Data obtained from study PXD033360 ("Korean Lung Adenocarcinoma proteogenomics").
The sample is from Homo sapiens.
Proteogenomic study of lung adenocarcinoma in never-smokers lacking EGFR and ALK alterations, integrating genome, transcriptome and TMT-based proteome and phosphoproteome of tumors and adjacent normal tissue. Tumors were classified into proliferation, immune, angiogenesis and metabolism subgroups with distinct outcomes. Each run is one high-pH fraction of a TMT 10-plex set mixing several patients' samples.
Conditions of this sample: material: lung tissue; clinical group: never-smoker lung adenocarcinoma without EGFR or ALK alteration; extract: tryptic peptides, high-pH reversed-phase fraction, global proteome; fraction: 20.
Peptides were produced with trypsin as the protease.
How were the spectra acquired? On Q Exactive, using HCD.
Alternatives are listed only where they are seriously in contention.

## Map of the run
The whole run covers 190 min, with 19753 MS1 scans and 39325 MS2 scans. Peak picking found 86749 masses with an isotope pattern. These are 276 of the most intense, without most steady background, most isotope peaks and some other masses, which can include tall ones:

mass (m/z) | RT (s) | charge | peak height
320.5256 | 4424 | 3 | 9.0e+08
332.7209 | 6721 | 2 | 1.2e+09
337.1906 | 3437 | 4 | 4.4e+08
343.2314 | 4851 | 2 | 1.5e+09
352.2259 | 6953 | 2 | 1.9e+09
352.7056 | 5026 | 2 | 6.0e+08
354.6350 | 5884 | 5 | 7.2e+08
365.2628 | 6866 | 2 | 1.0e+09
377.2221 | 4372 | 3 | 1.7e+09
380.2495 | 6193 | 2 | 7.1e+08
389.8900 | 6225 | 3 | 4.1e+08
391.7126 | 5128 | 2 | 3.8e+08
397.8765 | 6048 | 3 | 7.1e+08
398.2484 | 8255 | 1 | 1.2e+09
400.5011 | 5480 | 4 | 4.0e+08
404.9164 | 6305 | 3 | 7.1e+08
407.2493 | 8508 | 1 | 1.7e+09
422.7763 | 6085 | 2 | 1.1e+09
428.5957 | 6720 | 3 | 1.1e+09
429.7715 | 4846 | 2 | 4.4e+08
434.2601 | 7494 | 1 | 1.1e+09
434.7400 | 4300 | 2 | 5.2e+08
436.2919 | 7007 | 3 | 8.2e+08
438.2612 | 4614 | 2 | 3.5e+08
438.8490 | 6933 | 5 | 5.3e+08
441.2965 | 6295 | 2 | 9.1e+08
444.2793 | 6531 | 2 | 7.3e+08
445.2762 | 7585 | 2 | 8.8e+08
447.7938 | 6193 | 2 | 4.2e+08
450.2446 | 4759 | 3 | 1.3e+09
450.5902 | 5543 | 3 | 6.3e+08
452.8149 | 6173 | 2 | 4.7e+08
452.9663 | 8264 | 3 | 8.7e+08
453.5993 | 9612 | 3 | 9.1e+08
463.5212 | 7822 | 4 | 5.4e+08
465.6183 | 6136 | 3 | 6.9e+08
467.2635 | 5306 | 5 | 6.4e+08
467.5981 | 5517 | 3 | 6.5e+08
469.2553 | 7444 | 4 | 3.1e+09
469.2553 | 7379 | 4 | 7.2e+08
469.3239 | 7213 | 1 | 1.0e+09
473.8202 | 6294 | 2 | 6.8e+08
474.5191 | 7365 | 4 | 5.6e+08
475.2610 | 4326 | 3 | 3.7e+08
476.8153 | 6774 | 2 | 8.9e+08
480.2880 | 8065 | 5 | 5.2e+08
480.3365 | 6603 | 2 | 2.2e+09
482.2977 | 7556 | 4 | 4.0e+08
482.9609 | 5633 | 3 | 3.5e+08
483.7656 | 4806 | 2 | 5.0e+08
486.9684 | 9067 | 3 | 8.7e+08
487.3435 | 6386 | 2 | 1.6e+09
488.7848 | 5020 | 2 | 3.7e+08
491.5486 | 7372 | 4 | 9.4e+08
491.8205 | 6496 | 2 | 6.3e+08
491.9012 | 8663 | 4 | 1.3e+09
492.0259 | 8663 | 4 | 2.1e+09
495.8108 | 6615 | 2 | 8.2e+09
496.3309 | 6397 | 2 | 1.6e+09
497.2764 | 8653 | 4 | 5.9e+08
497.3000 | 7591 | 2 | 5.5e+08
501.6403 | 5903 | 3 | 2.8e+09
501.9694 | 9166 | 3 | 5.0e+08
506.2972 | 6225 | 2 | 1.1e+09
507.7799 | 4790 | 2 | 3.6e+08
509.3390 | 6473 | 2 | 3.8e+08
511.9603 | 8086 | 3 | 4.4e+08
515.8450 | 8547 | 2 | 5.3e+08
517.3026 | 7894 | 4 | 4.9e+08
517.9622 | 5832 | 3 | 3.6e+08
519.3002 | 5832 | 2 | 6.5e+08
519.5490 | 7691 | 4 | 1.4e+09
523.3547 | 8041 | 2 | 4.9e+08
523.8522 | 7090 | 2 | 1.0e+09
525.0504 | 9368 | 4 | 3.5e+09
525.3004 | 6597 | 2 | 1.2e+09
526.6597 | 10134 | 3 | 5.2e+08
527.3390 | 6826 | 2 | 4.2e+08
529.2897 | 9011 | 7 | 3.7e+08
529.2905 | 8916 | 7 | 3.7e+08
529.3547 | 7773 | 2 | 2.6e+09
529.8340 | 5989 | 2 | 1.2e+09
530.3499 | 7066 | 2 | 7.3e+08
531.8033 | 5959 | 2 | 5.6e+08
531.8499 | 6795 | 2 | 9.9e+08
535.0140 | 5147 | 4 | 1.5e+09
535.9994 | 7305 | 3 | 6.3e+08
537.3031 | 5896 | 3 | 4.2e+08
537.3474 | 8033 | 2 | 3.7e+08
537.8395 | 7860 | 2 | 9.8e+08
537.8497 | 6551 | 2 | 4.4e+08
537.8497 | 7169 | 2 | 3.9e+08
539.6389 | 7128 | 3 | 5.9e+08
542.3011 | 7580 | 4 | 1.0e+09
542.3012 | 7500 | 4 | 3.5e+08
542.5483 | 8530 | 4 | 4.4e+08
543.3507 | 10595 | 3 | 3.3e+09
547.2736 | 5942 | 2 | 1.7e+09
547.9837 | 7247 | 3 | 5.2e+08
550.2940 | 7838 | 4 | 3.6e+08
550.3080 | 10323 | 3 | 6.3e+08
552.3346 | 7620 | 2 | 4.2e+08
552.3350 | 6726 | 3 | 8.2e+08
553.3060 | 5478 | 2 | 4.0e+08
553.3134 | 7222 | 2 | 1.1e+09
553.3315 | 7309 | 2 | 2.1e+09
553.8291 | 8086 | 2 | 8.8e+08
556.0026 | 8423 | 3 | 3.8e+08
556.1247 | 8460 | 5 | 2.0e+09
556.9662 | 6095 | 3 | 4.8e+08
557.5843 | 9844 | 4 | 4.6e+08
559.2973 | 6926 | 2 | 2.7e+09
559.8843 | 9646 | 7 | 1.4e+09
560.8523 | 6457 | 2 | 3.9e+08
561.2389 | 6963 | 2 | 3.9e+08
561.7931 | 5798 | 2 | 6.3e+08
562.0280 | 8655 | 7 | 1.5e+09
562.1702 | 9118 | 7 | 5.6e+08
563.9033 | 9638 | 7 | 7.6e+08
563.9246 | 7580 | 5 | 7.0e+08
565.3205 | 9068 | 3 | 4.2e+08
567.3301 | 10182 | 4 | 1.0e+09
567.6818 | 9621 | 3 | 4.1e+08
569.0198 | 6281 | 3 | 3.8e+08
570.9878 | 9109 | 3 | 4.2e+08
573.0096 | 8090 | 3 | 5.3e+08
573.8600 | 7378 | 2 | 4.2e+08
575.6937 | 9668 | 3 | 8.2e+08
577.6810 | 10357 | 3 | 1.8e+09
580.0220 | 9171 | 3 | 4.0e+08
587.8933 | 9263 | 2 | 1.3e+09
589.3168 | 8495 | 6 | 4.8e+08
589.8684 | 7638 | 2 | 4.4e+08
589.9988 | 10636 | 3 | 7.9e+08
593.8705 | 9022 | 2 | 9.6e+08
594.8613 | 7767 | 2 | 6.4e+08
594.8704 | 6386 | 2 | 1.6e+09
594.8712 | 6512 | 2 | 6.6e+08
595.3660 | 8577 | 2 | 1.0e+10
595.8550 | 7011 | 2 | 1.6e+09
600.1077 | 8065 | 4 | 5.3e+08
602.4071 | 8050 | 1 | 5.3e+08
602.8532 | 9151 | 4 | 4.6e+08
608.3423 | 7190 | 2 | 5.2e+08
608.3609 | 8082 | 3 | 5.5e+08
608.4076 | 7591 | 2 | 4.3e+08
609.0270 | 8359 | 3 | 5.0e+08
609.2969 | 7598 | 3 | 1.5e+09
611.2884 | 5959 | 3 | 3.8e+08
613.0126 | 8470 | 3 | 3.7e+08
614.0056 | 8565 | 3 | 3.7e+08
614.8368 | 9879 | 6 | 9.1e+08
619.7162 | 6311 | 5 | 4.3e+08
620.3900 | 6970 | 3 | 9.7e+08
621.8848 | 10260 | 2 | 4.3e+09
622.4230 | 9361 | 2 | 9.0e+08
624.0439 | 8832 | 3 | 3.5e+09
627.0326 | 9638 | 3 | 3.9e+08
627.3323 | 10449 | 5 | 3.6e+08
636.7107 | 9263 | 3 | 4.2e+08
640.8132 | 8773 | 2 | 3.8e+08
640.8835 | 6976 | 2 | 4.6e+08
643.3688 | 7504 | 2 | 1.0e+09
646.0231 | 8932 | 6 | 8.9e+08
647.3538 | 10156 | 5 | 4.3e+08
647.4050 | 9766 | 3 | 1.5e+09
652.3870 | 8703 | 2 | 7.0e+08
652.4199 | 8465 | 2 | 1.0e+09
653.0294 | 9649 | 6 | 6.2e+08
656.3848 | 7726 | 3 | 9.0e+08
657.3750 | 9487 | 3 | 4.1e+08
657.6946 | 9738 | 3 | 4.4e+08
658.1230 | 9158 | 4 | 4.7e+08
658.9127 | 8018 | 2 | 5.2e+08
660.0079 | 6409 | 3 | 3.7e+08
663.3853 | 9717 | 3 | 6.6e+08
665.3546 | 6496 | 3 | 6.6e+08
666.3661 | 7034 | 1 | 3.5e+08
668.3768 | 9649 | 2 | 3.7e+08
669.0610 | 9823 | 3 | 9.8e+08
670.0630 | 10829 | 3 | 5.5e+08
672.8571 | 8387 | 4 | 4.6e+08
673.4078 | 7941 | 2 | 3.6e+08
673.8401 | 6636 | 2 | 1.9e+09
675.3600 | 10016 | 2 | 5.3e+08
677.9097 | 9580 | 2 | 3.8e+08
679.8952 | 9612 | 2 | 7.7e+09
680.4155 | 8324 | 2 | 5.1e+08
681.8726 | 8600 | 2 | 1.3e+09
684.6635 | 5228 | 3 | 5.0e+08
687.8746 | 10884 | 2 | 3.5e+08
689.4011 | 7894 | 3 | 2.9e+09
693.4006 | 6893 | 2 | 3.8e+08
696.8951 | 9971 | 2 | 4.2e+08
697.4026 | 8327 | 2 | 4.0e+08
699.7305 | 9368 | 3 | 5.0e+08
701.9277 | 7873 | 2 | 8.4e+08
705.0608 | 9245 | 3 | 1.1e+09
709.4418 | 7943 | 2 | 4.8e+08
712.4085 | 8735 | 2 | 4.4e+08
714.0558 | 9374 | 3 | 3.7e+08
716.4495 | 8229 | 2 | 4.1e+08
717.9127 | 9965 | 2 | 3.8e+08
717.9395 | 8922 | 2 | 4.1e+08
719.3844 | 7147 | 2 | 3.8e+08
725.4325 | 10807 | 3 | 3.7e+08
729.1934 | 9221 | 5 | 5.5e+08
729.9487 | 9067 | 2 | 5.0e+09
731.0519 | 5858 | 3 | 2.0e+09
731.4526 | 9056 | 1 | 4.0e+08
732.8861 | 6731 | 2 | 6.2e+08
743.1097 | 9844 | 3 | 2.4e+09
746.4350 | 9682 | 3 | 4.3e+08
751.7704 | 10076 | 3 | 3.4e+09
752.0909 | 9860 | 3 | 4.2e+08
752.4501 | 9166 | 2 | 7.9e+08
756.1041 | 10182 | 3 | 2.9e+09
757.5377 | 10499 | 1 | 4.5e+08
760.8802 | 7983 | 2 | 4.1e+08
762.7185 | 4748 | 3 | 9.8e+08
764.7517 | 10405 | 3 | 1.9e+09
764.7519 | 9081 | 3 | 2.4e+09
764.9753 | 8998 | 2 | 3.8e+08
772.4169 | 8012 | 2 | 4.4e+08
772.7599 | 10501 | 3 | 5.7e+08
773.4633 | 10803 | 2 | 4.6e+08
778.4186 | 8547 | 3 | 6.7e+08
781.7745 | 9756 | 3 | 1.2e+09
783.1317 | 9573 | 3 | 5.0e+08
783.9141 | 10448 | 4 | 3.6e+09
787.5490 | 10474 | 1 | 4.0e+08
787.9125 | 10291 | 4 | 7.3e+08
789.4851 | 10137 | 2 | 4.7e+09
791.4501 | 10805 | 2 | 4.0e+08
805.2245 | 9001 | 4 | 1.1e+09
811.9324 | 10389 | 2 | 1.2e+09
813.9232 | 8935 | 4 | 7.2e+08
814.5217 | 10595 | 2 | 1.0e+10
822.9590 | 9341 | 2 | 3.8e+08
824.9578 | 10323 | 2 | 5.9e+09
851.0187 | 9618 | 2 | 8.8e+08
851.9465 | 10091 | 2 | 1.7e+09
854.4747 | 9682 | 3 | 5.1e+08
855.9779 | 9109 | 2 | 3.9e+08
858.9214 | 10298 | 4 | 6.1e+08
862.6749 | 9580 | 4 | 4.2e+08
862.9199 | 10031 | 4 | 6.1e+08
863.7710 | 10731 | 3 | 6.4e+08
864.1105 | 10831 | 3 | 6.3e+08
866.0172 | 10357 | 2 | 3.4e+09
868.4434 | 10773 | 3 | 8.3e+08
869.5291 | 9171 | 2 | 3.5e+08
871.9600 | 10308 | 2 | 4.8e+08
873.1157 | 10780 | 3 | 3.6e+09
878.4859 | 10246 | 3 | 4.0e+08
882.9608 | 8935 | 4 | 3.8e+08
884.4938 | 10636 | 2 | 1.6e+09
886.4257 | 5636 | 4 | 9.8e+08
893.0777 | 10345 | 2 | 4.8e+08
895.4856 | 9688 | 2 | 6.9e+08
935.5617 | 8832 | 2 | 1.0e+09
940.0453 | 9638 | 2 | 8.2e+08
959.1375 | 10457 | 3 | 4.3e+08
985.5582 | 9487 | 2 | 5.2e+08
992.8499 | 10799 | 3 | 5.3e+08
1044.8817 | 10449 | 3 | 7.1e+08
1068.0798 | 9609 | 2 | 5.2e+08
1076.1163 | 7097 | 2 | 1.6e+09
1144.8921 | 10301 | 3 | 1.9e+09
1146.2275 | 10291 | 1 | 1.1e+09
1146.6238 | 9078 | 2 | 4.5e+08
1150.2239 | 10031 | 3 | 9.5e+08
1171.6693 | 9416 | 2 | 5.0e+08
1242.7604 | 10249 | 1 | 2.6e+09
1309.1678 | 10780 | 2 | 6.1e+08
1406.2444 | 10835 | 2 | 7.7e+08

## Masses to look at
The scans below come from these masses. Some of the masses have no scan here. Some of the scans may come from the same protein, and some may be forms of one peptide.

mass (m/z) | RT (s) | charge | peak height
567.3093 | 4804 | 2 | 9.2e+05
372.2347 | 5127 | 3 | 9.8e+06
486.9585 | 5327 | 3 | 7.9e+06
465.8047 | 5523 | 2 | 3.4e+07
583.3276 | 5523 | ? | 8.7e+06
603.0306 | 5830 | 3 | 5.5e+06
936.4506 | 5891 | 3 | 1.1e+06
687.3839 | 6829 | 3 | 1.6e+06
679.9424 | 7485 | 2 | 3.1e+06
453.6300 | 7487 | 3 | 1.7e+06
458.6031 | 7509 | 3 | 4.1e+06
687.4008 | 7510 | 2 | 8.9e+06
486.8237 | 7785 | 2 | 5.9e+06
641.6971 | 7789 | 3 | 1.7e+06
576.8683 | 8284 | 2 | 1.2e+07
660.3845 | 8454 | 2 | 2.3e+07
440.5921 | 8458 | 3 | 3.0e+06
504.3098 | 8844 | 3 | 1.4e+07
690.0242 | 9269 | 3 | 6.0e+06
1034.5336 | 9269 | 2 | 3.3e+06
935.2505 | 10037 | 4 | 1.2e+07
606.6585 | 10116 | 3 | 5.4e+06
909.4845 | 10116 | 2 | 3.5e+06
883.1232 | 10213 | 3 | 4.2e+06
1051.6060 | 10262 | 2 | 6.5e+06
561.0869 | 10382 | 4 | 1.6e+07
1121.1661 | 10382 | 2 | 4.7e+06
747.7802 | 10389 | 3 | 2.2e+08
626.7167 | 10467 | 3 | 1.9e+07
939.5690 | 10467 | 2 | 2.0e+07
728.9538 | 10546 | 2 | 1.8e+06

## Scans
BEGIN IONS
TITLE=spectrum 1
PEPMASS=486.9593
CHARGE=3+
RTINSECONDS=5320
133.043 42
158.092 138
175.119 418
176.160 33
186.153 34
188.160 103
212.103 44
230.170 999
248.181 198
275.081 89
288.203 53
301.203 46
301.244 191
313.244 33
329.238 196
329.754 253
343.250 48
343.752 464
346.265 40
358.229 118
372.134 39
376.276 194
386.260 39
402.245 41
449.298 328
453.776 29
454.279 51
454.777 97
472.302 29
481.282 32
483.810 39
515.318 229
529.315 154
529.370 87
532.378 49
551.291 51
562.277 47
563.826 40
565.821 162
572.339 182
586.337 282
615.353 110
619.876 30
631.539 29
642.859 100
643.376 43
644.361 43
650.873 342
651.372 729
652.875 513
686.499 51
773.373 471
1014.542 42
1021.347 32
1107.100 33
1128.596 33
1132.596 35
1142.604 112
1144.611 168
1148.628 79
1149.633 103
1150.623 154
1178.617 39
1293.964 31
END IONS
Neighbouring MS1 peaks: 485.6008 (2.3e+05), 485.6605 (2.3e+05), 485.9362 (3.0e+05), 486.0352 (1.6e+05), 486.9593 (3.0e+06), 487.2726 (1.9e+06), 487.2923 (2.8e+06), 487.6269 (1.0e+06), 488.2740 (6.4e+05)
Sequence: [TMT6plex]-VK[TMT6plex]PNC[Carbamidomethyl]NLR
Probability correct: 99%
Not ruled out: none found
Fragment annotation: 133.043 = C(cam) immonium, 158.092 = y1-NH3, 175.119 = y1, 230.170 = tag ion, 288.203 = y2, 301.244 = a1, 329.238 = b1, 343.752 = b2^2, 372.134 = internal PNC[Carbamidomethyl], 402.245 = y3, 449.298 = b4^2, 481.282 = precursor-NH3^3, 529.315 = b5^2, 562.277 = y4, 565.821 = y7^2, 586.337 = b6^2, 686.499 = b2, 773.373 = y6

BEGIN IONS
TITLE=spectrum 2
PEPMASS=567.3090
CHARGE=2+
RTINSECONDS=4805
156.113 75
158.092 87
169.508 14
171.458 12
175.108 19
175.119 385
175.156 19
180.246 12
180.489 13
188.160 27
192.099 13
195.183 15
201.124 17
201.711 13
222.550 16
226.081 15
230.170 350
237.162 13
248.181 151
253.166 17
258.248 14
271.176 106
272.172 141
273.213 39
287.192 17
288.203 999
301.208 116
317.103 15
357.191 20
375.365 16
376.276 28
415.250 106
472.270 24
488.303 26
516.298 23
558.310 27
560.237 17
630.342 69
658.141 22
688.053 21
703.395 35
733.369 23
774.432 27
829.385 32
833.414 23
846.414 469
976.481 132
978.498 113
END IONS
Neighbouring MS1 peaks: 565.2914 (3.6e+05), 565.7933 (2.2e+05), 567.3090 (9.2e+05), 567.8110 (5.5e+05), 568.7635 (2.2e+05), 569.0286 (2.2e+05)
Sequence: [TMT6plex]-ANTNTDLR
Probability correct: 75%
Not ruled out: other 25%
Fragment annotation: 158.092 = y1-NH3, 175.119 = y1, 230.170 = tag ion, 271.176 = y2-NH3, 273.213 = a1, 288.203 = y2, 301.208 = b1, 415.250 = b2, 488.303 = a3, 516.298 = b3, 558.310 = precursor-H2O^2, 630.342 = b4, 829.385 = b6-NH3, 833.414 = y7, 846.414 = b6

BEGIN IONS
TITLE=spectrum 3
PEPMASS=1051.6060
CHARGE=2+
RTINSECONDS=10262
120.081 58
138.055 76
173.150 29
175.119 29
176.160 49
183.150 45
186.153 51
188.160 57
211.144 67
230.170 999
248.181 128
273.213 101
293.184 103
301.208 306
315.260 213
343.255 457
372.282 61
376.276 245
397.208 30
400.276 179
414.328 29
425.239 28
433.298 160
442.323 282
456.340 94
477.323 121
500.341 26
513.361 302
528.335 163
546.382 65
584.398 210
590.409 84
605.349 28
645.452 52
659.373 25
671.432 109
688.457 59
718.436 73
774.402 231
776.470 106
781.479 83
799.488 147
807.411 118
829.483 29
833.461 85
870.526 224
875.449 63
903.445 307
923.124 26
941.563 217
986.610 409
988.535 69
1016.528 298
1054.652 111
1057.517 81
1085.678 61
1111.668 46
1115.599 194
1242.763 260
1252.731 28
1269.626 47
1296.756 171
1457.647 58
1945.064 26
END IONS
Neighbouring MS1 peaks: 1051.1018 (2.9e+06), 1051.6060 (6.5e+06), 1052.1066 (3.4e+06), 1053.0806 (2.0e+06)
Sequence: [TMT6plex]-AVQMDELVPLGELTK[TMT6plex] isolated at M+1
Probability correct: 99%
Not ruled out: none found
Fragment annotation: 230.170 = tag ion, 273.213 = a1, 301.208 = b1, 372.282 = a2, 376.276 = y1, 397.208 = internal PLGE, 400.276 = b2, 477.323 = y2, 500.341 = a3, 528.335 = b3, 590.409 = y3, 659.373 = b4, 774.402 = b5, 776.470 = y5, 875.449 = a6, 903.445 = b6, 986.610 = y7, 988.535 = a7, 1016.528 = b7, 1085.678 = y8, 1115.599 = b8

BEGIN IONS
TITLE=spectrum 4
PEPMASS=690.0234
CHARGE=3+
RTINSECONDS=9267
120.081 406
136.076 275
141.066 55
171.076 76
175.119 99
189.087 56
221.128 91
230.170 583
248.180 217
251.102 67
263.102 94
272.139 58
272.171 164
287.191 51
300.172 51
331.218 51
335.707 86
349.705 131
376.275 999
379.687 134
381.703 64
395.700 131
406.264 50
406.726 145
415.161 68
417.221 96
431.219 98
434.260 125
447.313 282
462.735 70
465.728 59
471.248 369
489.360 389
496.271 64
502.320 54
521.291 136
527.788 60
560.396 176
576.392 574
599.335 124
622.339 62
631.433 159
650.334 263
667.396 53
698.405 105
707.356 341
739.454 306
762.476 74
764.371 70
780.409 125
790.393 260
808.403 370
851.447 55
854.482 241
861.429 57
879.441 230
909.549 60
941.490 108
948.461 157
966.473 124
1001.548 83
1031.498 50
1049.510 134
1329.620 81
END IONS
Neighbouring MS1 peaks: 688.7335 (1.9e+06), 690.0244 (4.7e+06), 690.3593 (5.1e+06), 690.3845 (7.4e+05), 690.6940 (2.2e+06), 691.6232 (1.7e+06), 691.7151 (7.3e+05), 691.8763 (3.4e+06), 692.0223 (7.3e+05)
Sequence: [TMT6plex]-GFSEGTASTFDYSLK[TMT6plex]
Probability correct: 99%
Not ruled out: none found
Fragment annotation: 120.081 = F immonium, 136.076 = Y immonium, 171.076 = internal ST-H2O, 189.087 = internal ST, 230.170 = tag ion, 251.102 = internal YS, 263.102 = internal FD, 287.191 = b1, 376.275 = y1, 406.264 = a2, 434.260 = b2, 489.360 = y2, 521.291 = b3, 576.392 = y3, 622.339 = a4, 650.334 = b4, 707.356 = b5, 739.454 = y4, 780.409 = a6, 790.393 = b6-H2O, 808.403 = b6, 851.447 = a7, 854.482 = y5, 861.429 = b7-H2O, 879.441 = b7, 948.461 = b8-H2O, 966.473 = b8, 1001.548 = y6, 1049.510 = b9-H2O, 1329.620 = b11

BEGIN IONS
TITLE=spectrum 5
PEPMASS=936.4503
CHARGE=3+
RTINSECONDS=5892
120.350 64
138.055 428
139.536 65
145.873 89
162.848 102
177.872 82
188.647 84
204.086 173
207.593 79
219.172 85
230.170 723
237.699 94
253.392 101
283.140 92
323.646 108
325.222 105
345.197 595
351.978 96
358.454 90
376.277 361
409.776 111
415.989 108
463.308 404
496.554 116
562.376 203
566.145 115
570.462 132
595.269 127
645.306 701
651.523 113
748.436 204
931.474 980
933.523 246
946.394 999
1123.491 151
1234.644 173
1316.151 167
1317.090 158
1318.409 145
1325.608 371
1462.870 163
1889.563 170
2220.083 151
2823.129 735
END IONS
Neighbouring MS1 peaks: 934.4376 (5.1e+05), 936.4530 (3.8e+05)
Sequence: [TMT6plex]-DQGDGEDSRSPEAATEGGAGEVSK[TMT6plex]
Probability correct: 90%
Not ruled out: none found
Fragment annotation: 230.170 = tag ion, 345.197 = b1, 376.277 = y1, 463.308 = y2, 562.376 = y3, 595.269 = b9^2, 645.306 = b4, 748.436 = y5, 931.474 = y17^2, 933.523 = y8, 946.394 = b7, 1123.491 = b21^2, 1234.644 = y11

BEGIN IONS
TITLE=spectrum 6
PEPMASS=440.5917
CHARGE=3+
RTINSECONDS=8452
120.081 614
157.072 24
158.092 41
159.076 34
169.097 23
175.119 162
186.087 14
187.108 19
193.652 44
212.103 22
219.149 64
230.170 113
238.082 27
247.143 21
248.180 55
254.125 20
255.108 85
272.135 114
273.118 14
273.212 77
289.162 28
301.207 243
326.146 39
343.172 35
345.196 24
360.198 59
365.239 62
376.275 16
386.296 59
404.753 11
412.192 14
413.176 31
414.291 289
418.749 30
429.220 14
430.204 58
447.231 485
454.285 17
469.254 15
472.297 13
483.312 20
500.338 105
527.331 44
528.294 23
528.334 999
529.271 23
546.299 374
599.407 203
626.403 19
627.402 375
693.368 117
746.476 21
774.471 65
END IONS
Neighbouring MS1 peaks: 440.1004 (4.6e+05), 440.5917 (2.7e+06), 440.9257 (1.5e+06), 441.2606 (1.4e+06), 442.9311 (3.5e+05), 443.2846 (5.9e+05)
Sequence: [TMT6plex]-AINVFVSANR
Probability correct: 99%
Not ruled out: none found
Fragment annotation: 120.081 = F immonium, 158.092 = y1-NH3, 159.076 = internal SA, 169.097 = internal VS-H2O, 175.119 = y1, 186.087 = internal AN, 187.108 = internal VS, 219.149 = internal VF-CO, 230.170 = tag ion, 247.143 = internal VF, 255.108 = internal SAN-H2O, 272.135 = y2-NH3, 273.118 = internal SAN, 273.212 = a1, 289.162 = y2, 301.207 = b1, 343.172 = y3-NH3, 360.198 = y3, 386.296 = a2, 414.291 = b2, 429.220 = y4-H2O, 430.204 = y4-NH3, 447.231 = y4, 500.338 = a3, 528.294 = y5-H2O, 528.334 = b3, 529.271 = y5-NH3, 546.299 = y5, 599.407 = a4, 627.402 = b4, 693.368 = y6, 746.476 = a5, 774.471 = b5

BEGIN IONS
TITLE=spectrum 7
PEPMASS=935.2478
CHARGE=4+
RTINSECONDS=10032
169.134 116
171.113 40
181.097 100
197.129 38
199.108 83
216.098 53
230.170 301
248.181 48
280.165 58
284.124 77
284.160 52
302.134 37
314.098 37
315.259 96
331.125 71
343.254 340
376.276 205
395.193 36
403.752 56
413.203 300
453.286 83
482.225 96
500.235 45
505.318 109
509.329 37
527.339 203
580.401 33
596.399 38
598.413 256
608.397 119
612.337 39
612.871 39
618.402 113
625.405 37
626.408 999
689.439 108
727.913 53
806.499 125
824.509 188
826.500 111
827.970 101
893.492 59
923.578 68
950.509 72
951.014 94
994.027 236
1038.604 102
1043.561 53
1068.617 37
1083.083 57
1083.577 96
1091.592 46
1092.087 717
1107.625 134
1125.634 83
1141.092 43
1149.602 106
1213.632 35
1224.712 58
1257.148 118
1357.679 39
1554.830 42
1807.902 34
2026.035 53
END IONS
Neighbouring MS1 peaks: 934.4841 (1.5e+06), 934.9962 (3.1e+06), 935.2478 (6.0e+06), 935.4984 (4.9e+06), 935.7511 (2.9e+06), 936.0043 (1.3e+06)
Sequence: [TMT6plex]-LPSVPTVDSVSQDPVSNMSITERLEHALEK[TMT6plex] isolated at M+1
Probability correct: 99%
Not ruled out: none found
Fragment annotation: 169.134 = internal VP-CO, 171.113 = internal PT-CO, 181.097 = internal PT-H2O, 197.129 = internal VP, 199.108 = internal PT, 216.098 = internal SQ, 230.170 = tag ion, 284.124 = internal VDS-H2O, 284.160 = internal PSV, 302.134 = internal VDS, 315.259 = a1, 331.125 = internal SQD, 343.254 = b1, 376.276 = y1, 413.203 = internal PTVD, 500.235 = internal PTVDS, 505.318 = y2, 509.329 = b3-H2O, 527.339 = b3, 598.413 = a4, 608.397 = b4-H2O, 612.871 = y8^2, 618.402 = y3, 626.408 = b4, 689.439 = y4, 727.913 = y10^2, 806.499 = b6-H2O, 824.509 = b6, 826.500 = y5, 827.970 = y12^2, 893.492 = y13^2, 923.578 = b7, 950.509 = y14^2, 951.014 = y14^2+i, 994.027 = y15^2, 1038.604 = b8, 1043.561 = y16^2, 1068.617 = y7, 1083.083 = y17-H2O^2, 1083.577 = y17-NH3^2, 1092.087 = y17^2, 1107.625 = b9-H2O, 1125.634 = b9, 1141.092 = y18-NH3^2, 1149.602 = y18^2, 1213.632 = y19^2, 1224.712 = b10, 1257.148 = y20^2, 1554.830 = b13

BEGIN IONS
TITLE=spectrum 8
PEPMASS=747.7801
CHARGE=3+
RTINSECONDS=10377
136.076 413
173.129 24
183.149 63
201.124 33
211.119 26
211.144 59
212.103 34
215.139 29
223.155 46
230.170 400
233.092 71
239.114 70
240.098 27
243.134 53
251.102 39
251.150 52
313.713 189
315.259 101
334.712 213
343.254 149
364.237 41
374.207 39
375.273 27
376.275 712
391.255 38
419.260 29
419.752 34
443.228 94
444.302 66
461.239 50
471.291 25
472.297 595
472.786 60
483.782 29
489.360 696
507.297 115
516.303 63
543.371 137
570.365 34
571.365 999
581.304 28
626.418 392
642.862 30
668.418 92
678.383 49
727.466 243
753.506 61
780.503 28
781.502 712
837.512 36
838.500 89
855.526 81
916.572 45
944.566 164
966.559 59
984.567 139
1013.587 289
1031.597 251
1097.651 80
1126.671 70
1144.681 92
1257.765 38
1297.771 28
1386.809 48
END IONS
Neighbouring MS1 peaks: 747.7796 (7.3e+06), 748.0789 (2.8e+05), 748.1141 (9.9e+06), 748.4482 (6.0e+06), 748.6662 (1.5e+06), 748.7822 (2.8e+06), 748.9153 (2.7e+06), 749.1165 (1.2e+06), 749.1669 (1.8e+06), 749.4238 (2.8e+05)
Sequence: [TMT6plex]-IEVPLYSLLEQTHLK[TMT6plex]
Probability correct: 99%
Not ruled out: none found
Fragment annotation: 136.076 = Y immonium, 173.129 = internal SL-CO, 183.149 = internal PL-CO, 201.124 = internal SL, 211.119 = internal TH-CO, 211.144 = internal PL, 215.139 = internal LE-CO, 223.155 = internal HL-CO, 230.170 = tag ion, 233.092 = internal YS-H2O, 239.114 = internal TH, 243.134 = internal LE, 251.102 = internal YS, 251.150 = internal HL, 313.713 = y3^2, 315.259 = a1, 343.254 = b1, 364.237 = y4^2, 374.207 = internal PLY, 376.275 = y1, 419.260 = y5-H2O^2, 419.752 = y5-NH3^2, 444.302 = a2, 461.239 = internal PLYS, 472.297 = b2, 483.782 = y6-H2O^2, 489.360 = y2, 543.371 = a3, 571.365 = b3, 626.418 = y3, 668.418 = b4, 727.466 = y4, 753.506 = a5, 781.502 = b5, 837.512 = y5-H2O, 838.500 = y5-NH3, 855.526 = y5, 916.572 = a6, 944.566 = b6, 966.559 = y6-H2O, 984.567 = y6, 1013.587 = b7-H2O, 1031.597 = b7, 1097.651 = y7, 1126.671 = b8-H2O, 1144.681 = b8, 1257.765 = b9, 1297.771 = y9, 1386.809 = b10

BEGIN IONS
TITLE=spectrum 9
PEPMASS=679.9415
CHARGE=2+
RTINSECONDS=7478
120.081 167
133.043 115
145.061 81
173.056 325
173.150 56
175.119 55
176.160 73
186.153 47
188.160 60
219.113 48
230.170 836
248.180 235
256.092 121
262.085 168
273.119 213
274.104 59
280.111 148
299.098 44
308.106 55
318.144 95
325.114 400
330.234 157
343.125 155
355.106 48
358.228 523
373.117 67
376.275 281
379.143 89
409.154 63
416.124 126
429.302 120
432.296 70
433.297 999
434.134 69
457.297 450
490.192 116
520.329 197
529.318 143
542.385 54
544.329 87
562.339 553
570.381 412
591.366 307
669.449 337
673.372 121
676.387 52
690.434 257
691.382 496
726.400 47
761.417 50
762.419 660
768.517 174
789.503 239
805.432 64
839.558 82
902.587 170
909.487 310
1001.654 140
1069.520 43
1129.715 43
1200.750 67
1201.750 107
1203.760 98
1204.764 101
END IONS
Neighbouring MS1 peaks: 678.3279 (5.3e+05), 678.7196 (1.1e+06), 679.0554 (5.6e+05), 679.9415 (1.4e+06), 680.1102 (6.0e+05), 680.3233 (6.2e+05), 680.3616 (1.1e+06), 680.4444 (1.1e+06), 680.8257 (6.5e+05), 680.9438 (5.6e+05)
Sequence: [TMT6plex]-QVIVVASGK[TMT6plex]
Probability correct: 99%
Not ruled out: none found
Fragment annotation: 145.061 = internal SG, 230.170 = tag ion, 330.234 = a1, 358.228 = b1, 376.275 = y1, 429.302 = a2, 433.297 = y2, 457.297 = b2, 520.329 = y3, 542.385 = a3, 570.381 = b3, 591.366 = y4, 669.449 = b4, 690.434 = y5, 768.517 = b5, 789.503 = y6, 839.558 = b6, 902.587 = y7, 1001.654 = y8

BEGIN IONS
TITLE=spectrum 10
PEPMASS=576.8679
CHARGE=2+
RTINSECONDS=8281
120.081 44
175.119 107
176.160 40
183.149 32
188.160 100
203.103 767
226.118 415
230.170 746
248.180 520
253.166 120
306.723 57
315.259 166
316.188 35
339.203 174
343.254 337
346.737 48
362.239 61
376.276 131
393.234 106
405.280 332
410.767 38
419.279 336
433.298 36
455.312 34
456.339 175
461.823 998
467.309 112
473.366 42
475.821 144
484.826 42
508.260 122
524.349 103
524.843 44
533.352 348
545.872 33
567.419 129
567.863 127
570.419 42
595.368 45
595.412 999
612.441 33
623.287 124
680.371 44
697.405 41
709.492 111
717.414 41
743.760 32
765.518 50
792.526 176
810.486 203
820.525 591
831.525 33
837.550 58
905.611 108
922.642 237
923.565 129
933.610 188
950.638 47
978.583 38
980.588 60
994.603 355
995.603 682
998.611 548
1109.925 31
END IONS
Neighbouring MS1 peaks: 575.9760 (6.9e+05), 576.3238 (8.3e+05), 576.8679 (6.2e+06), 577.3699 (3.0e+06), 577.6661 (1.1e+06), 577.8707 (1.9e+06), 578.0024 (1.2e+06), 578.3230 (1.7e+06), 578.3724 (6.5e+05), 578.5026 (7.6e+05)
Sequence: [TMT6plex]-LLRPQLPS
Probability correct: 99%
Not ruled out: none found
Fragment annotation: 203.103 = y2, 230.170 = tag ion, 315.259 = a1, 316.188 = y3, 339.203 = internal PQL, 343.254 = b1, 346.737 = b4-NH3^2, 410.767 = b5-NH3^2, 419.279 = b5^2, 456.339 = b2, 467.309 = b6-NH3^2, 475.821 = b6^2, 524.349 = b7^2, 567.863 = precursor-H2O^2, 595.412 = b3-NH3, 612.441 = b3, 680.371 = y6-NH3, 697.405 = y6, 709.492 = b4, 810.486 = y7, 820.525 = b5-NH3, 837.550 = b5, 922.642 = a6, 933.610 = b6-NH3, 950.638 = b6

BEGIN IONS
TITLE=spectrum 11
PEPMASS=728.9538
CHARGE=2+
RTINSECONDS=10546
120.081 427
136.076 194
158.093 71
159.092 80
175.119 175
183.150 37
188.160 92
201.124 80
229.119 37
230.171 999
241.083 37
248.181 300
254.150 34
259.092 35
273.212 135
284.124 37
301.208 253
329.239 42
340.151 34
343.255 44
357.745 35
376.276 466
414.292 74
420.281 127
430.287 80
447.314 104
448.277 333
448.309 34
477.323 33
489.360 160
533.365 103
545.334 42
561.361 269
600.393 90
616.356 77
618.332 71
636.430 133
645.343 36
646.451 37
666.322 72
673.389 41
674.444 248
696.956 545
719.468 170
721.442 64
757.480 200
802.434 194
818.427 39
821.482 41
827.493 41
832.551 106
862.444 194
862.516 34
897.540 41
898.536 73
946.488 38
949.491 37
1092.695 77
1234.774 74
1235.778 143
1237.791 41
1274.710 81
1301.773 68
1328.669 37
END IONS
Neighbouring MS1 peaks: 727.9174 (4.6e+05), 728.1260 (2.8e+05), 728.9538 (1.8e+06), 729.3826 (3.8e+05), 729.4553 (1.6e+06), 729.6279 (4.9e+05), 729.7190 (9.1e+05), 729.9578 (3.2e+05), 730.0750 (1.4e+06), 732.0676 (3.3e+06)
Sequence: [TMT6plex]-AFLLM[Oxidation]FIK[TMT6plex]
Probability correct: 90%
Not ruled out: none found
Fragment annotation: 120.081 = F immonium, 230.171 = tag ion, 273.212 = a1, 301.208 = b1, 376.276 = y1, 420.281 = a2, 448.277 = b2, 489.360 = y2, 533.365 = a3, 561.361 = b3, 636.430 = y3, 646.451 = a4, 674.444 = b4, 696.956 = precursor-CH4SO^2, 719.468 = y4-CH4SO, 757.480 = b5-CH4SO, 821.482 = b5, 832.551 = y5-CH4SO

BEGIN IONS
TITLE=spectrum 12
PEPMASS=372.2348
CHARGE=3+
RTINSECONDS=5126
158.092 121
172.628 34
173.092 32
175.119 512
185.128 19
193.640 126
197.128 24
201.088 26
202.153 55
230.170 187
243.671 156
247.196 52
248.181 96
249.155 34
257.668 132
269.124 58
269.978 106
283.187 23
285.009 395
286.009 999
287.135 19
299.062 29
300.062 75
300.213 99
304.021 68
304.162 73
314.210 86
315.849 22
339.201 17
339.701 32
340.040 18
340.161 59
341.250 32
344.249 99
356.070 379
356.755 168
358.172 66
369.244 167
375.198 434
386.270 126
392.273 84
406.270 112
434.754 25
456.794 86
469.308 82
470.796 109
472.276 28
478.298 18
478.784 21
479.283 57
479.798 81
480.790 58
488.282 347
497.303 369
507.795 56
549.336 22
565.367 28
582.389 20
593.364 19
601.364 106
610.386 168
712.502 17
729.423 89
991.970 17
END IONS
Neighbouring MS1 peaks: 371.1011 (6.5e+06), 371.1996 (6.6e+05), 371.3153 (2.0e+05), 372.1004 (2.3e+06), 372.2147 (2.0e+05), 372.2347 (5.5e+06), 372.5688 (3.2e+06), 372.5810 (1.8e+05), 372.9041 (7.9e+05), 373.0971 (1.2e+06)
Sequence: [TMT6plex]-RQLLAER
Probability correct: 99%
Not ruled out: none found
Fragment annotation: 158.092 = y1-NH3, 173.092 = internal AE-CO, 175.119 = y1, 185.128 = internal LA, 193.640 = b1^2, 201.088 = internal AE, 230.170 = tag ion, 249.155 = b2-NH3^2, 257.668 = b2^2, 287.135 = y2-NH3, 304.162 = y2, 314.210 = b3^2, 358.172 = y3-NH3, 375.198 = y3, 386.270 = b1, 406.270 = b5^2, 470.796 = b6^2, 488.282 = y4, 497.303 = b2-NH3, 601.364 = y5, 610.386 = b3-NH3, 729.423 = y6

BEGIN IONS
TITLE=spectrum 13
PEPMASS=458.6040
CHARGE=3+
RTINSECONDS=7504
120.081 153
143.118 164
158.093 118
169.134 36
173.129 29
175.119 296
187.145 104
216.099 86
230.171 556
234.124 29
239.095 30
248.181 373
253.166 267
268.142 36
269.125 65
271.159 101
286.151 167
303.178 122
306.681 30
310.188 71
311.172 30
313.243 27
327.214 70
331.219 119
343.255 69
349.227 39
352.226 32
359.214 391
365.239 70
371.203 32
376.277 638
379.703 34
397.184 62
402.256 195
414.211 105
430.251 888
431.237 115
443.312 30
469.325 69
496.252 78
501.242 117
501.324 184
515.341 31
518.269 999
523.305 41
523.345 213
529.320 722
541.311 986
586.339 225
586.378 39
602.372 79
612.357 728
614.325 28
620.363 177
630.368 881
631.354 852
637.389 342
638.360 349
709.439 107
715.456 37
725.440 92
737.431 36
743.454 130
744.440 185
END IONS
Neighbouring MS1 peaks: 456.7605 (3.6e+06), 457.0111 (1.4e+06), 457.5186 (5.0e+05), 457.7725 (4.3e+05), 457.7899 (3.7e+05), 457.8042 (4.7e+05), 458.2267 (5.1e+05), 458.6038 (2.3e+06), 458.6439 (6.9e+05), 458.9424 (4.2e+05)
Sequence: [TMT6plex]-EAVTILSQQR
Probability correct: 99%
Not ruled out: none found
Fragment annotation: 158.093 = y1-NH3, 175.119 = y1, 216.099 = internal SQ, 230.171 = tag ion, 286.151 = y2-NH3, 303.178 = y2, 331.219 = a1, 359.214 = b1, 402.256 = a2, 414.211 = y3-NH3, 430.251 = b2, 431.237 = y3, 501.242 = y4-NH3, 501.324 = a3, 518.269 = y4, 529.320 = b3, 602.372 = a4, 612.357 = b4-H2O, 614.325 = y5-NH3, 630.368 = b4, 631.354 = y5, 715.456 = a5, 725.440 = b5-H2O, 743.454 = b5, 744.440 = y6

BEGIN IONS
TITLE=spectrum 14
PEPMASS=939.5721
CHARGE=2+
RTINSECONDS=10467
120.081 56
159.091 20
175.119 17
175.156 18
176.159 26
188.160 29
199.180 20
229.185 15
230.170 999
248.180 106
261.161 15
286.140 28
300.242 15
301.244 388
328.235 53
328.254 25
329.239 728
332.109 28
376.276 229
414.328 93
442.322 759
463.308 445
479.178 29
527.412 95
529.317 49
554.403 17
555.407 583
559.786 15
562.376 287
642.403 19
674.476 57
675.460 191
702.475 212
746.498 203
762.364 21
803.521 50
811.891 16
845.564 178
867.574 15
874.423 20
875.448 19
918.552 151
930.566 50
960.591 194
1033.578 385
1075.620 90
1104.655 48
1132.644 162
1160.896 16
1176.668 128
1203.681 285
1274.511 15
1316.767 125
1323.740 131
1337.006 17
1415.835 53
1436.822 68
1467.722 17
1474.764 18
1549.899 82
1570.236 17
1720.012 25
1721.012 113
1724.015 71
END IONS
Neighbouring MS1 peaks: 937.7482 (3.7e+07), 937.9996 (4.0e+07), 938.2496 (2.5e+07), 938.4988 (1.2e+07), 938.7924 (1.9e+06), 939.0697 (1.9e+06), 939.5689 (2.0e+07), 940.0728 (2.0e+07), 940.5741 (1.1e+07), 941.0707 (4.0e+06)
Sequence: [TMT6plex]-VLLFTDDVALVSK[TMT6plex]
Probability correct: 99%
Not ruled out: none found
Fragment annotation: 120.081 = F immonium, 230.170 = tag ion, 261.161 = internal LF, 286.140 = internal DVA, 301.244 = a1, 329.239 = b1, 332.109 = internal TDD, 376.276 = y1, 414.328 = a2, 442.322 = b2, 463.308 = y2, 479.178 = internal FTDD, 527.412 = a3, 555.407 = b3, 562.376 = y3, 674.476 = a4, 675.460 = y4, 702.475 = b4, 746.498 = y5, 803.521 = b5, 845.564 = y6, 918.552 = b6, 930.566 = precursor-H2O^2, 960.591 = y7, 1033.578 = b7, 1075.620 = y8, 1104.655 = a8, 1132.644 = b8, 1176.668 = y9, 1203.681 = b9, 1316.767 = b10, 1323.740 = y10, 1415.835 = b11, 1436.822 = y11, 1549.899 = y12

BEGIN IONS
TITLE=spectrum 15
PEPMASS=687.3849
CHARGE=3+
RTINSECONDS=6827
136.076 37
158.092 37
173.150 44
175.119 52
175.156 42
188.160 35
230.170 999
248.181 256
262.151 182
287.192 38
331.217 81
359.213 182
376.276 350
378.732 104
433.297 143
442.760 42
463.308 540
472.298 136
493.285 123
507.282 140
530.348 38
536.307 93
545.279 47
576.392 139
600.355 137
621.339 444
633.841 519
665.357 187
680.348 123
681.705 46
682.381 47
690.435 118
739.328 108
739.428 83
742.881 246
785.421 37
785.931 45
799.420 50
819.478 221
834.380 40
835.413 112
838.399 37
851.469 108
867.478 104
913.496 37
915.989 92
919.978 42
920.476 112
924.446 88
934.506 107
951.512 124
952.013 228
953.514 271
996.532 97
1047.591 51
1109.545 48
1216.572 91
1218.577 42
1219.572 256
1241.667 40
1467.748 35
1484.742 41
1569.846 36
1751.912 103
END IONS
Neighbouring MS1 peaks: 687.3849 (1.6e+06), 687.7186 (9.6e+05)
Sequence: [TMT6plex]-EIQRQELDENISK[TMT6plex]
Probability correct: 99%
Not ruled out: none found
Fragment annotation: 230.170 = tag ion, 331.217 = a1, 359.213 = b1, 376.276 = y1, 378.732 = b4^2, 442.760 = b5^2, 463.308 = y2, 472.298 = b2, 507.282 = b6^2, 576.392 = y3, 600.355 = b3, 621.339 = b8^2, 681.705 = precursor-NH3^3, 690.435 = y4, 739.428 = b4-NH3, 742.881 = b10^2, 785.931 = y11-H2O^2, 799.420 = b11^2, 819.478 = y5, 851.469 = y12^2, 934.506 = y6, 996.532 = b6-NH3, 1047.591 = y7, 1241.667 = b8, 1484.742 = b10

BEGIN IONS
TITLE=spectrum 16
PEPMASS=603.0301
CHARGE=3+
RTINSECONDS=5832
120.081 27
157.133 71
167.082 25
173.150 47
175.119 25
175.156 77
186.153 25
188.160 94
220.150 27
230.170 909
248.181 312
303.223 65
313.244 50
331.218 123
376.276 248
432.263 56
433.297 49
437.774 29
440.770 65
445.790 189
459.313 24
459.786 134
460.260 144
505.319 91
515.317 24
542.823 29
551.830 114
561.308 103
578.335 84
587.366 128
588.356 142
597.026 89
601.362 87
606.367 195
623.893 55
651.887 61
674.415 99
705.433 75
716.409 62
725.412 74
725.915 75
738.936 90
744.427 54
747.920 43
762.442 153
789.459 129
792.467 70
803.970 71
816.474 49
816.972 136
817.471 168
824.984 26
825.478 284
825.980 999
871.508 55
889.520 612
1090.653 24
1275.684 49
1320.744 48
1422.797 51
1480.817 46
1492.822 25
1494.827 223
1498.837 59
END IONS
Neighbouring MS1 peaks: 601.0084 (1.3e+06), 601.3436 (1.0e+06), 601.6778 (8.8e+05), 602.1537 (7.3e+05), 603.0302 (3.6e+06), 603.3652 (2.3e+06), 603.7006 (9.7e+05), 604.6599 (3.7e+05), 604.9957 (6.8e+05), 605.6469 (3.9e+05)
Sequence: [TMT6plex]-TETK[TMT6plex]PSVTEK[TMT6plex]
Probability correct: 99%
Not ruled out: none found
Fragment annotation: 230.170 = tag ion, 303.223 = a1, 331.218 = b1, 376.276 = y1, 432.263 = a2, 459.786 = b4^2, 460.260 = b2, 505.319 = y2, 542.823 = b6-H2O^2, 551.830 = b6^2, 561.308 = b3, 588.356 = y3-H2O, 597.026 = precursor-H2O^3, 601.362 = b7^2, 606.367 = y3, 623.893 = y7^2, 651.887 = b8^2, 674.415 = y8^2, 705.433 = y4, 716.409 = b9^2, 738.936 = y9^2, 792.467 = y5, 871.508 = y6-H2O, 889.520 = y6

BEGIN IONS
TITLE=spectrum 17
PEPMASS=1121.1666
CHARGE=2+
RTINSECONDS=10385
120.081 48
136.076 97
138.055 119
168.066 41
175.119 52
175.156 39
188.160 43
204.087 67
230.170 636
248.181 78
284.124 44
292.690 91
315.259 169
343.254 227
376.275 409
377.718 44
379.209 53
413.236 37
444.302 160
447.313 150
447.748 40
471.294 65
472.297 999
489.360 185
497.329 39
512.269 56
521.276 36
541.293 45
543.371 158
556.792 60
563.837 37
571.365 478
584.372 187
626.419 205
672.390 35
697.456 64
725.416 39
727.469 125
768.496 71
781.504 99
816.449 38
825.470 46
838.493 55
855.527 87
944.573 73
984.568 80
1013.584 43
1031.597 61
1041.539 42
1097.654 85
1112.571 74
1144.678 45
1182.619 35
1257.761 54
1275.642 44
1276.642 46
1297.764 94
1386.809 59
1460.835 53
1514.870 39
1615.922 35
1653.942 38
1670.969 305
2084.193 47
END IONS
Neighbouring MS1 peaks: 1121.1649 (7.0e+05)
The same neutral mass as scan 8, at another charge and at about the same time. Recurring here: scan 8's y1, y2, y3, y4, y5, y6, y7 and y9.
Sequence: [TMT6plex]-IEVPLYSLLEQTHLK[TMT6plex]
Probability correct: 99%
Not ruled out: none found
Fragment annotation: 136.076 = Y immonium, 230.170 = tag ion, 315.259 = a1, 343.254 = b1, 376.275 = y1, 444.302 = a2, 472.297 = b2, 489.360 = y2, 543.371 = a3, 571.365 = b3, 626.419 = y3, 727.469 = y4, 781.504 = b5, 838.493 = y5-NH3, 855.527 = y5, 944.573 = b6, 984.568 = y6, 1013.584 = b7-H2O, 1031.597 = b7, 1097.654 = y7, 1144.678 = b8, 1257.761 = b9, 1297.764 = y9, 1386.809 = b10, 1460.835 = y10, 1514.870 = b11, 1615.922 = b12, 1653.942 = y12-NH3, 1670.969 = y12

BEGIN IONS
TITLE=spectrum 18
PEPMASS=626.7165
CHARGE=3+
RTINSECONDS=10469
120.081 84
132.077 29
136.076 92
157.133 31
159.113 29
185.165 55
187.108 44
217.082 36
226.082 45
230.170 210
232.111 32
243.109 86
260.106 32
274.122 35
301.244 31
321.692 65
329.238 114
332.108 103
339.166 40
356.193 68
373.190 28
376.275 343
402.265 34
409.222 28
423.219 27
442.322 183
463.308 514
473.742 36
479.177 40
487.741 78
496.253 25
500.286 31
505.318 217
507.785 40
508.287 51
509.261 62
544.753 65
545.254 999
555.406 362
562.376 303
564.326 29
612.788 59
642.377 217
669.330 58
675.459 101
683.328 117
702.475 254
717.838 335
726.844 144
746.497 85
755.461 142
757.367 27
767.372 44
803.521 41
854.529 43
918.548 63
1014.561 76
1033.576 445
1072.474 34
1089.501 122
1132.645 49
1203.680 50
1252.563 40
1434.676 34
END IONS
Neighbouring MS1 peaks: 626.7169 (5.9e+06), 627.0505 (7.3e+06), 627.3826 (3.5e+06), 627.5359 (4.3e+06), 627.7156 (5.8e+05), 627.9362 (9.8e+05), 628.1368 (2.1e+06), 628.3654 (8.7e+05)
Same neutral mass as scan 14, in a different charge state and at about the same time. The peaks in common include that scan's b7, b8, b9, y1, y2, y3, y4 and y5.
Sequence: [TMT6plex]-VLLFTDDVALVSK[TMT6plex]
Probability correct: 99%
Not ruled out: none found
Fragment annotation: 120.081 = F immonium, 159.113 = internal VS-CO, 187.108 = internal VS, 217.082 = internal TD, 230.170 = tag ion, 301.244 = a1, 329.238 = b1, 332.108 = internal TDD, 376.275 = y1, 442.322 = b2, 463.308 = y2, 479.177 = internal FTDD, 555.406 = b3, 562.376 = y3, 675.459 = y4, 702.475 = b4, 746.497 = y5, 803.521 = b5, 918.548 = b6, 1033.576 = b7, 1132.645 = b8, 1203.680 = b9

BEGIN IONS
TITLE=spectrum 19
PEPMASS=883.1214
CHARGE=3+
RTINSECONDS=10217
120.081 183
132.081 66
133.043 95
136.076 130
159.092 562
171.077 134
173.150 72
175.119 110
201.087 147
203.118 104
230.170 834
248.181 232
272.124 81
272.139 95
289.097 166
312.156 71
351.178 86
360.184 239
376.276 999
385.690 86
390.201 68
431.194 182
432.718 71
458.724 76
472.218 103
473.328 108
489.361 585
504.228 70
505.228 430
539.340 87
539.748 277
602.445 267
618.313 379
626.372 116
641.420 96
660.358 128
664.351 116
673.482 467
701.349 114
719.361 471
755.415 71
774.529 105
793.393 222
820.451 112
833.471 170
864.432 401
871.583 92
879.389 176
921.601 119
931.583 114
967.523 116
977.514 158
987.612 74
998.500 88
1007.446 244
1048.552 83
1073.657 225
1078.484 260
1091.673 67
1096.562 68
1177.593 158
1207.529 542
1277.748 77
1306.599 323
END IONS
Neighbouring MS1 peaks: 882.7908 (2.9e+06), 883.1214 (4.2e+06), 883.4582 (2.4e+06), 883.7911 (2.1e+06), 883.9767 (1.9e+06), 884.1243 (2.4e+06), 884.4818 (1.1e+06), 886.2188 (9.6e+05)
Sequence: [TMT6plex]-C[Carbamidomethyl]DITC[Carbamidomethyl]QAEVWSM[Oxidation]FTAILK[TMT6plex]
Probability correct: 90%
Not ruled out: none found
Fragment annotation: 120.081 = F immonium, 133.043 = C(cam) immonium, 159.092 = W immonium, 201.087 = internal AE, 230.170 = tag ion, 289.097 = internal C[Carbamidomethyl]Q, 376.276 = y1, 390.201 = b1, 489.361 = y2, 505.228 = b2, 602.445 = y3, 618.313 = b3, 673.482 = y4, 701.349 = b4-H2O, 719.361 = b4, 774.529 = y5, 879.389 = b5, 921.601 = y6, 1007.446 = b6, 1078.484 = b7, 1091.673 = y8-CH4SO, 1207.529 = b8, 1277.748 = y9-CH4SO, 1306.599 = b9

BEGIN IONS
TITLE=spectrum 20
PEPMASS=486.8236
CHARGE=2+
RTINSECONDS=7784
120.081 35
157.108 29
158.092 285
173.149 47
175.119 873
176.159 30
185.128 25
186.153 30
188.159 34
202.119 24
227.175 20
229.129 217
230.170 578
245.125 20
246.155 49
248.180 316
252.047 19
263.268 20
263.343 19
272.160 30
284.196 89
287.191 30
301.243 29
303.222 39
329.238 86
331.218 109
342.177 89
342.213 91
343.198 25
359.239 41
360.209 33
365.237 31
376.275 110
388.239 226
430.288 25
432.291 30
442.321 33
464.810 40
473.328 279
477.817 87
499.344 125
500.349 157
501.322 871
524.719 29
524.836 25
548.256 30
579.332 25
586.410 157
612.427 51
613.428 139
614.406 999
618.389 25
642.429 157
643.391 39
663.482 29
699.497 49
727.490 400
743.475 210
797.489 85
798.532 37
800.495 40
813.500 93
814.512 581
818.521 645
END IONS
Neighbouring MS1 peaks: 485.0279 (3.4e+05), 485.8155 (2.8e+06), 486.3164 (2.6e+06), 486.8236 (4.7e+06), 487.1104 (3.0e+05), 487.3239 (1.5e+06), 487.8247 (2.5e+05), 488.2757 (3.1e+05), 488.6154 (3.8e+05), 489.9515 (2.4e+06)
Sequence: [TMT6plex]-TVAIIAR
Probability correct: 95%
Not ruled out: none found
Fragment annotation: 157.108 = y1-H2O, 158.092 = y1-NH3, 175.119 = y1, 185.128 = internal AI, 227.175 = internal II, 229.129 = y2-NH3, 230.170 = tag ion, 246.155 = y2, 284.196 = internal VAI, 303.222 = a1, 331.218 = b1, 342.213 = y3-NH3, 359.239 = y3, 430.288 = b2, 473.328 = a3, 477.817 = precursor-H2O^2, 501.322 = b3, 586.410 = a4, 614.406 = b4, 642.429 = y6, 699.497 = a5, 727.490 = b5, 798.532 = b6

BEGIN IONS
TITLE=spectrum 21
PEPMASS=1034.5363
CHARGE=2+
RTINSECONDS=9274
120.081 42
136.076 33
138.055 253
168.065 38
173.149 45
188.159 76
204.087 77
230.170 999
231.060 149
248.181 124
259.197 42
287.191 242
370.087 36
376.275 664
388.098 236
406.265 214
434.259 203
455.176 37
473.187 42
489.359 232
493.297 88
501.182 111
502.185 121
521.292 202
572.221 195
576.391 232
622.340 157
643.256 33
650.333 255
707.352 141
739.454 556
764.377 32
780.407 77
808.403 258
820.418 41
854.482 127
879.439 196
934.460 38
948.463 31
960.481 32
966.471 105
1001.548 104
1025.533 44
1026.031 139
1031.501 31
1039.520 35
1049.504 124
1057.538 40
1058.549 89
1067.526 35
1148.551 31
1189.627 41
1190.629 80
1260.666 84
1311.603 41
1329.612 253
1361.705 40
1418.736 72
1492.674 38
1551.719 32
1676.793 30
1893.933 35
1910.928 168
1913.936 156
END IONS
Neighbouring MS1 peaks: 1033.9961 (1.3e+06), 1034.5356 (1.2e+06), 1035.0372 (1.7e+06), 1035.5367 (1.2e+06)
The same neutral mass as scan 4, at another charge and at about the same time. Recurring here: that scan's b8, b11, y1, y2, y3, y4, y5 and y6.
Sequence: [TMT6plex]-GFSEGTASTFDYSLK[TMT6plex]
Probability correct: 99%
Not ruled out: none found
Fragment annotation: 120.081 = F immonium, 136.076 = Y immonium, 230.170 = tag ion, 259.197 = a1, 287.191 = b1, 376.275 = y1, 406.265 = a2, 434.259 = b2, 489.359 = y2, 493.297 = a3, 521.292 = b3, 576.391 = y3, 622.340 = a4, 650.333 = b4, 707.352 = b5, 739.454 = y4, 780.407 = a6, 808.403 = b6, 854.482 = y5, 879.439 = b7, 948.463 = b8-H2O, 966.471 = b8, 1001.548 = y6, 1025.533 = precursor-H2O^2, 1039.520 = a9, 1049.504 = b9-H2O, 1067.526 = b9, 1189.627 = y8, 1260.666 = y9, 1311.603 = b11-H2O, 1329.612 = b11, 1361.705 = y10, 1418.736 = y11, 1492.674 = b12

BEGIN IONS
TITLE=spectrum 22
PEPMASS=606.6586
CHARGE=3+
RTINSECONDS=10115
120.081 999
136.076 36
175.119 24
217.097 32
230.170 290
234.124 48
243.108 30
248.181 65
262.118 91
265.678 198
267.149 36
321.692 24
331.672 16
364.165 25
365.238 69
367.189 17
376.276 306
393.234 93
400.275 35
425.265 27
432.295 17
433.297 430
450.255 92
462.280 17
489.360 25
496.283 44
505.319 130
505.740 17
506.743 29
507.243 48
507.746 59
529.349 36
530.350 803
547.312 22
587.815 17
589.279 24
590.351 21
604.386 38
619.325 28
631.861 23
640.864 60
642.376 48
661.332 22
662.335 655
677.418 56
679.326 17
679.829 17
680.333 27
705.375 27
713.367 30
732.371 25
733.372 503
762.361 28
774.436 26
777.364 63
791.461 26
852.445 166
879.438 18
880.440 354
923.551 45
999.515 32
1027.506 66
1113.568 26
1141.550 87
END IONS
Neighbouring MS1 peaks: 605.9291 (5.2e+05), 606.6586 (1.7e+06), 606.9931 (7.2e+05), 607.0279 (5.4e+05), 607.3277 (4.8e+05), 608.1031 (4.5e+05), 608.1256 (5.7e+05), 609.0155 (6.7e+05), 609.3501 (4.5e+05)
Sequence: [TMT6plex]-YGPDAFFNFPGK[TMT6plex]
Probability correct: 99%
Not ruled out: none found
Fragment annotation: 120.081 = F immonium, 136.076 = Y immonium, 230.170 = tag ion, 234.124 = internal FN-CO, 262.118 = internal FN, 265.678 = y3^2, 365.238 = a1, 376.276 = y1, 393.234 = b1, 433.297 = y2, 450.255 = b2, 530.350 = y3, 547.312 = b3, 662.335 = b4, 677.418 = y4, 705.375 = a5, 713.367 = y11^2, 733.372 = b5, 774.436 = y5-NH3, 791.461 = y5, 852.445 = a6, 880.440 = b6, 999.515 = a7, 1027.506 = b7, 1141.550 = b8

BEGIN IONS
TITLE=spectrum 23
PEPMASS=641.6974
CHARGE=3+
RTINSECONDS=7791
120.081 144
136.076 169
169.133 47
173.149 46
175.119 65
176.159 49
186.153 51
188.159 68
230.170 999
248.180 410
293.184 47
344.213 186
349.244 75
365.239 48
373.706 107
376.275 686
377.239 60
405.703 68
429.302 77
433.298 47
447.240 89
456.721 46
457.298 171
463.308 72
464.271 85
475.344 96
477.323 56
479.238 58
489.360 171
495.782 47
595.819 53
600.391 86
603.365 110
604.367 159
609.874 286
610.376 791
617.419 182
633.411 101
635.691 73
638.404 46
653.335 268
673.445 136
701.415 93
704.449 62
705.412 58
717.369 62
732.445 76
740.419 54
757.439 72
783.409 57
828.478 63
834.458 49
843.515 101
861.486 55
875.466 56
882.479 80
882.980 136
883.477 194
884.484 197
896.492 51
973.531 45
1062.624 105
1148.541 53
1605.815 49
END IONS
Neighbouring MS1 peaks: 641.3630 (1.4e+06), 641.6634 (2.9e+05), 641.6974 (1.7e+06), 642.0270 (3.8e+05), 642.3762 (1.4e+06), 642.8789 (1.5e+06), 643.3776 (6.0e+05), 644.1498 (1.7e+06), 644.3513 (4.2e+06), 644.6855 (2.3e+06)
Sequence: [TMT6plex]-NIFTERAEDQIK[TMT6plex] isolated at M+1
Probability correct: 99%
Not ruled out: none found
Fragment annotation: 120.081 = F immonium, 230.170 = tag ion, 344.213 = b1, 376.275 = y1, 429.302 = a2, 457.298 = b2, 489.360 = y2, 495.782 = b6^2, 595.819 = b8^2, 600.391 = y3-NH3, 604.367 = b3, 617.419 = y3, 635.691 = precursor-NH3^3, 653.335 = b9^2, 705.412 = b4, 717.369 = b10^2, 732.445 = y4, 834.458 = b5, 861.486 = y5, 973.531 = b6-NH3

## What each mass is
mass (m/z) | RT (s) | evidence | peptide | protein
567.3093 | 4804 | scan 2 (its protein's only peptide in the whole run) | [TMT6plex]-ANTNTDLR (uncertain) | TMEM268, if the peptide is right (rests on one peptide)
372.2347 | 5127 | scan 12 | [TMT6plex]-RQLLAER | MAP4K4 (or a close relative)
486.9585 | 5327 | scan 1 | [TMT6plex]-VK[TMT6plex]PNC[Carbamidomethyl]NLR | VPS13C
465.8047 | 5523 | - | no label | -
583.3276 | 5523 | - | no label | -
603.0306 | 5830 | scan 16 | [TMT6plex]-TETK[TMT6plex]PSVTEK[TMT6plex] | MAP1B
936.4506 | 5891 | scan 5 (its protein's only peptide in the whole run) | [TMT6plex]-DQGDGEDSRSPEAATEGGAGEVSK[TMT6plex] | ARHGAP30 (rests on one peptide)
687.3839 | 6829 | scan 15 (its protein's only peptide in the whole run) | [TMT6plex]-EIQRQELDENISK[TMT6plex] | SETX (rests on one peptide)
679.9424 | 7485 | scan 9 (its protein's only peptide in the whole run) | [TMT6plex]-QVIVVASGK[TMT6plex] | NUBPL (rests on one peptide)
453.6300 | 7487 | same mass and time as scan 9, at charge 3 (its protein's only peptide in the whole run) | [TMT6plex]-QVIVVASGK[TMT6plex] | NUBPL (rests on one peptide)
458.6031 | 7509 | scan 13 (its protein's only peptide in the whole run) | [TMT6plex]-EAVTILSQQR | GOPC (rests on one peptide)
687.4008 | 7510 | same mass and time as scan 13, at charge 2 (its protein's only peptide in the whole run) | [TMT6plex]-EAVTILSQQR | GOPC (rests on one peptide)
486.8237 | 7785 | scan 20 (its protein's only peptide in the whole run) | [TMT6plex]-TVAIIAR | KCNAB1 (rests on one peptide)
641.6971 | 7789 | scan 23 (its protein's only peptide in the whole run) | [TMT6plex]-NIFTERAEDQIK[TMT6plex] isolated at M+1 | SETX (rests on one peptide)
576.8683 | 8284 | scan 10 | [TMT6plex]-LLRPQLPS | VPS13C
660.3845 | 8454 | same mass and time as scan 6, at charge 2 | [TMT6plex]-AINVFVSANR | PDCD10
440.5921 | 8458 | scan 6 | [TMT6plex]-AINVFVSANR | PDCD10
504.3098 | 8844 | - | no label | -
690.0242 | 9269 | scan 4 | [TMT6plex]-GFSEGTASTFDYSLK[TMT6plex] | VPS13C
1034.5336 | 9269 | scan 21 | [TMT6plex]-GFSEGTASTFDYSLK[TMT6plex] | VPS13C
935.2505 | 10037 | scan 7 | [TMT6plex]-LPSVPTVDSVSQDPVSNMSITERLEHALEK[TMT6plex] isolated at M+1 | LRBA
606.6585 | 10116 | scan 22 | [TMT6plex]-YGPDAFFNFPGK[TMT6plex] | LRBA
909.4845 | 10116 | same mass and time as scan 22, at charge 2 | [TMT6plex]-YGPDAFFNFPGK[TMT6plex] | LRBA
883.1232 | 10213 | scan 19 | [TMT6plex]-C[Carbamidomethyl]DITC[Carbamidomethyl]QAEVWSM[Oxidation]FTAILK[TMT6plex] | LRBA
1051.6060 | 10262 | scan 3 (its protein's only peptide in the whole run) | [TMT6plex]-AVQMDELVPLGELTK[TMT6plex] isolated at M+1 | UNC13D (rests on one peptide)
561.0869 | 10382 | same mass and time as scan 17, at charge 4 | [TMT6plex]-IEVPLYSLLEQTHLK[TMT6plex] | HSPH1
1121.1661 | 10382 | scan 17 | [TMT6plex]-IEVPLYSLLEQTHLK[TMT6plex] | HSPH1
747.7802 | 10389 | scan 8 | [TMT6plex]-IEVPLYSLLEQTHLK[TMT6plex] | HSPH1
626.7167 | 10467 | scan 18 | [TMT6plex]-VLLFTDDVALVSK[TMT6plex] | VPS13C
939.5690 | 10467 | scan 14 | [TMT6plex]-VLLFTDDVALVSK[TMT6plex] | VPS13C
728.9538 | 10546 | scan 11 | [TMT6plex]-AFLLM[Oxidation]FIK[TMT6plex] | LRBA

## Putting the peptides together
- Scans 1, 4, 10, 14, 18 and 21: 4 peptides of Intermembrane lipid transfer protein VPS13C (VPS13C, Q709C8). These scans cover residues 2405-2419, 2436-2443, 3061-3073 and 3746-3753 of its 3753 residues.
- Scans 7, 11, 19 and 22: 4 peptides of Lipopolysaccharide-responsive and beige-like anchor protein (LRBA, P50851). These scans cover residues 102-119, 201-212, 656-663 and 1777-1806 of its 2863 residues.
- Scans 15 and 23: 2 peptides of Probable helicase senataxin (SETX, Q7Z333). These scans cover residues 695-706 and 2106-2118 of its 2677 residues.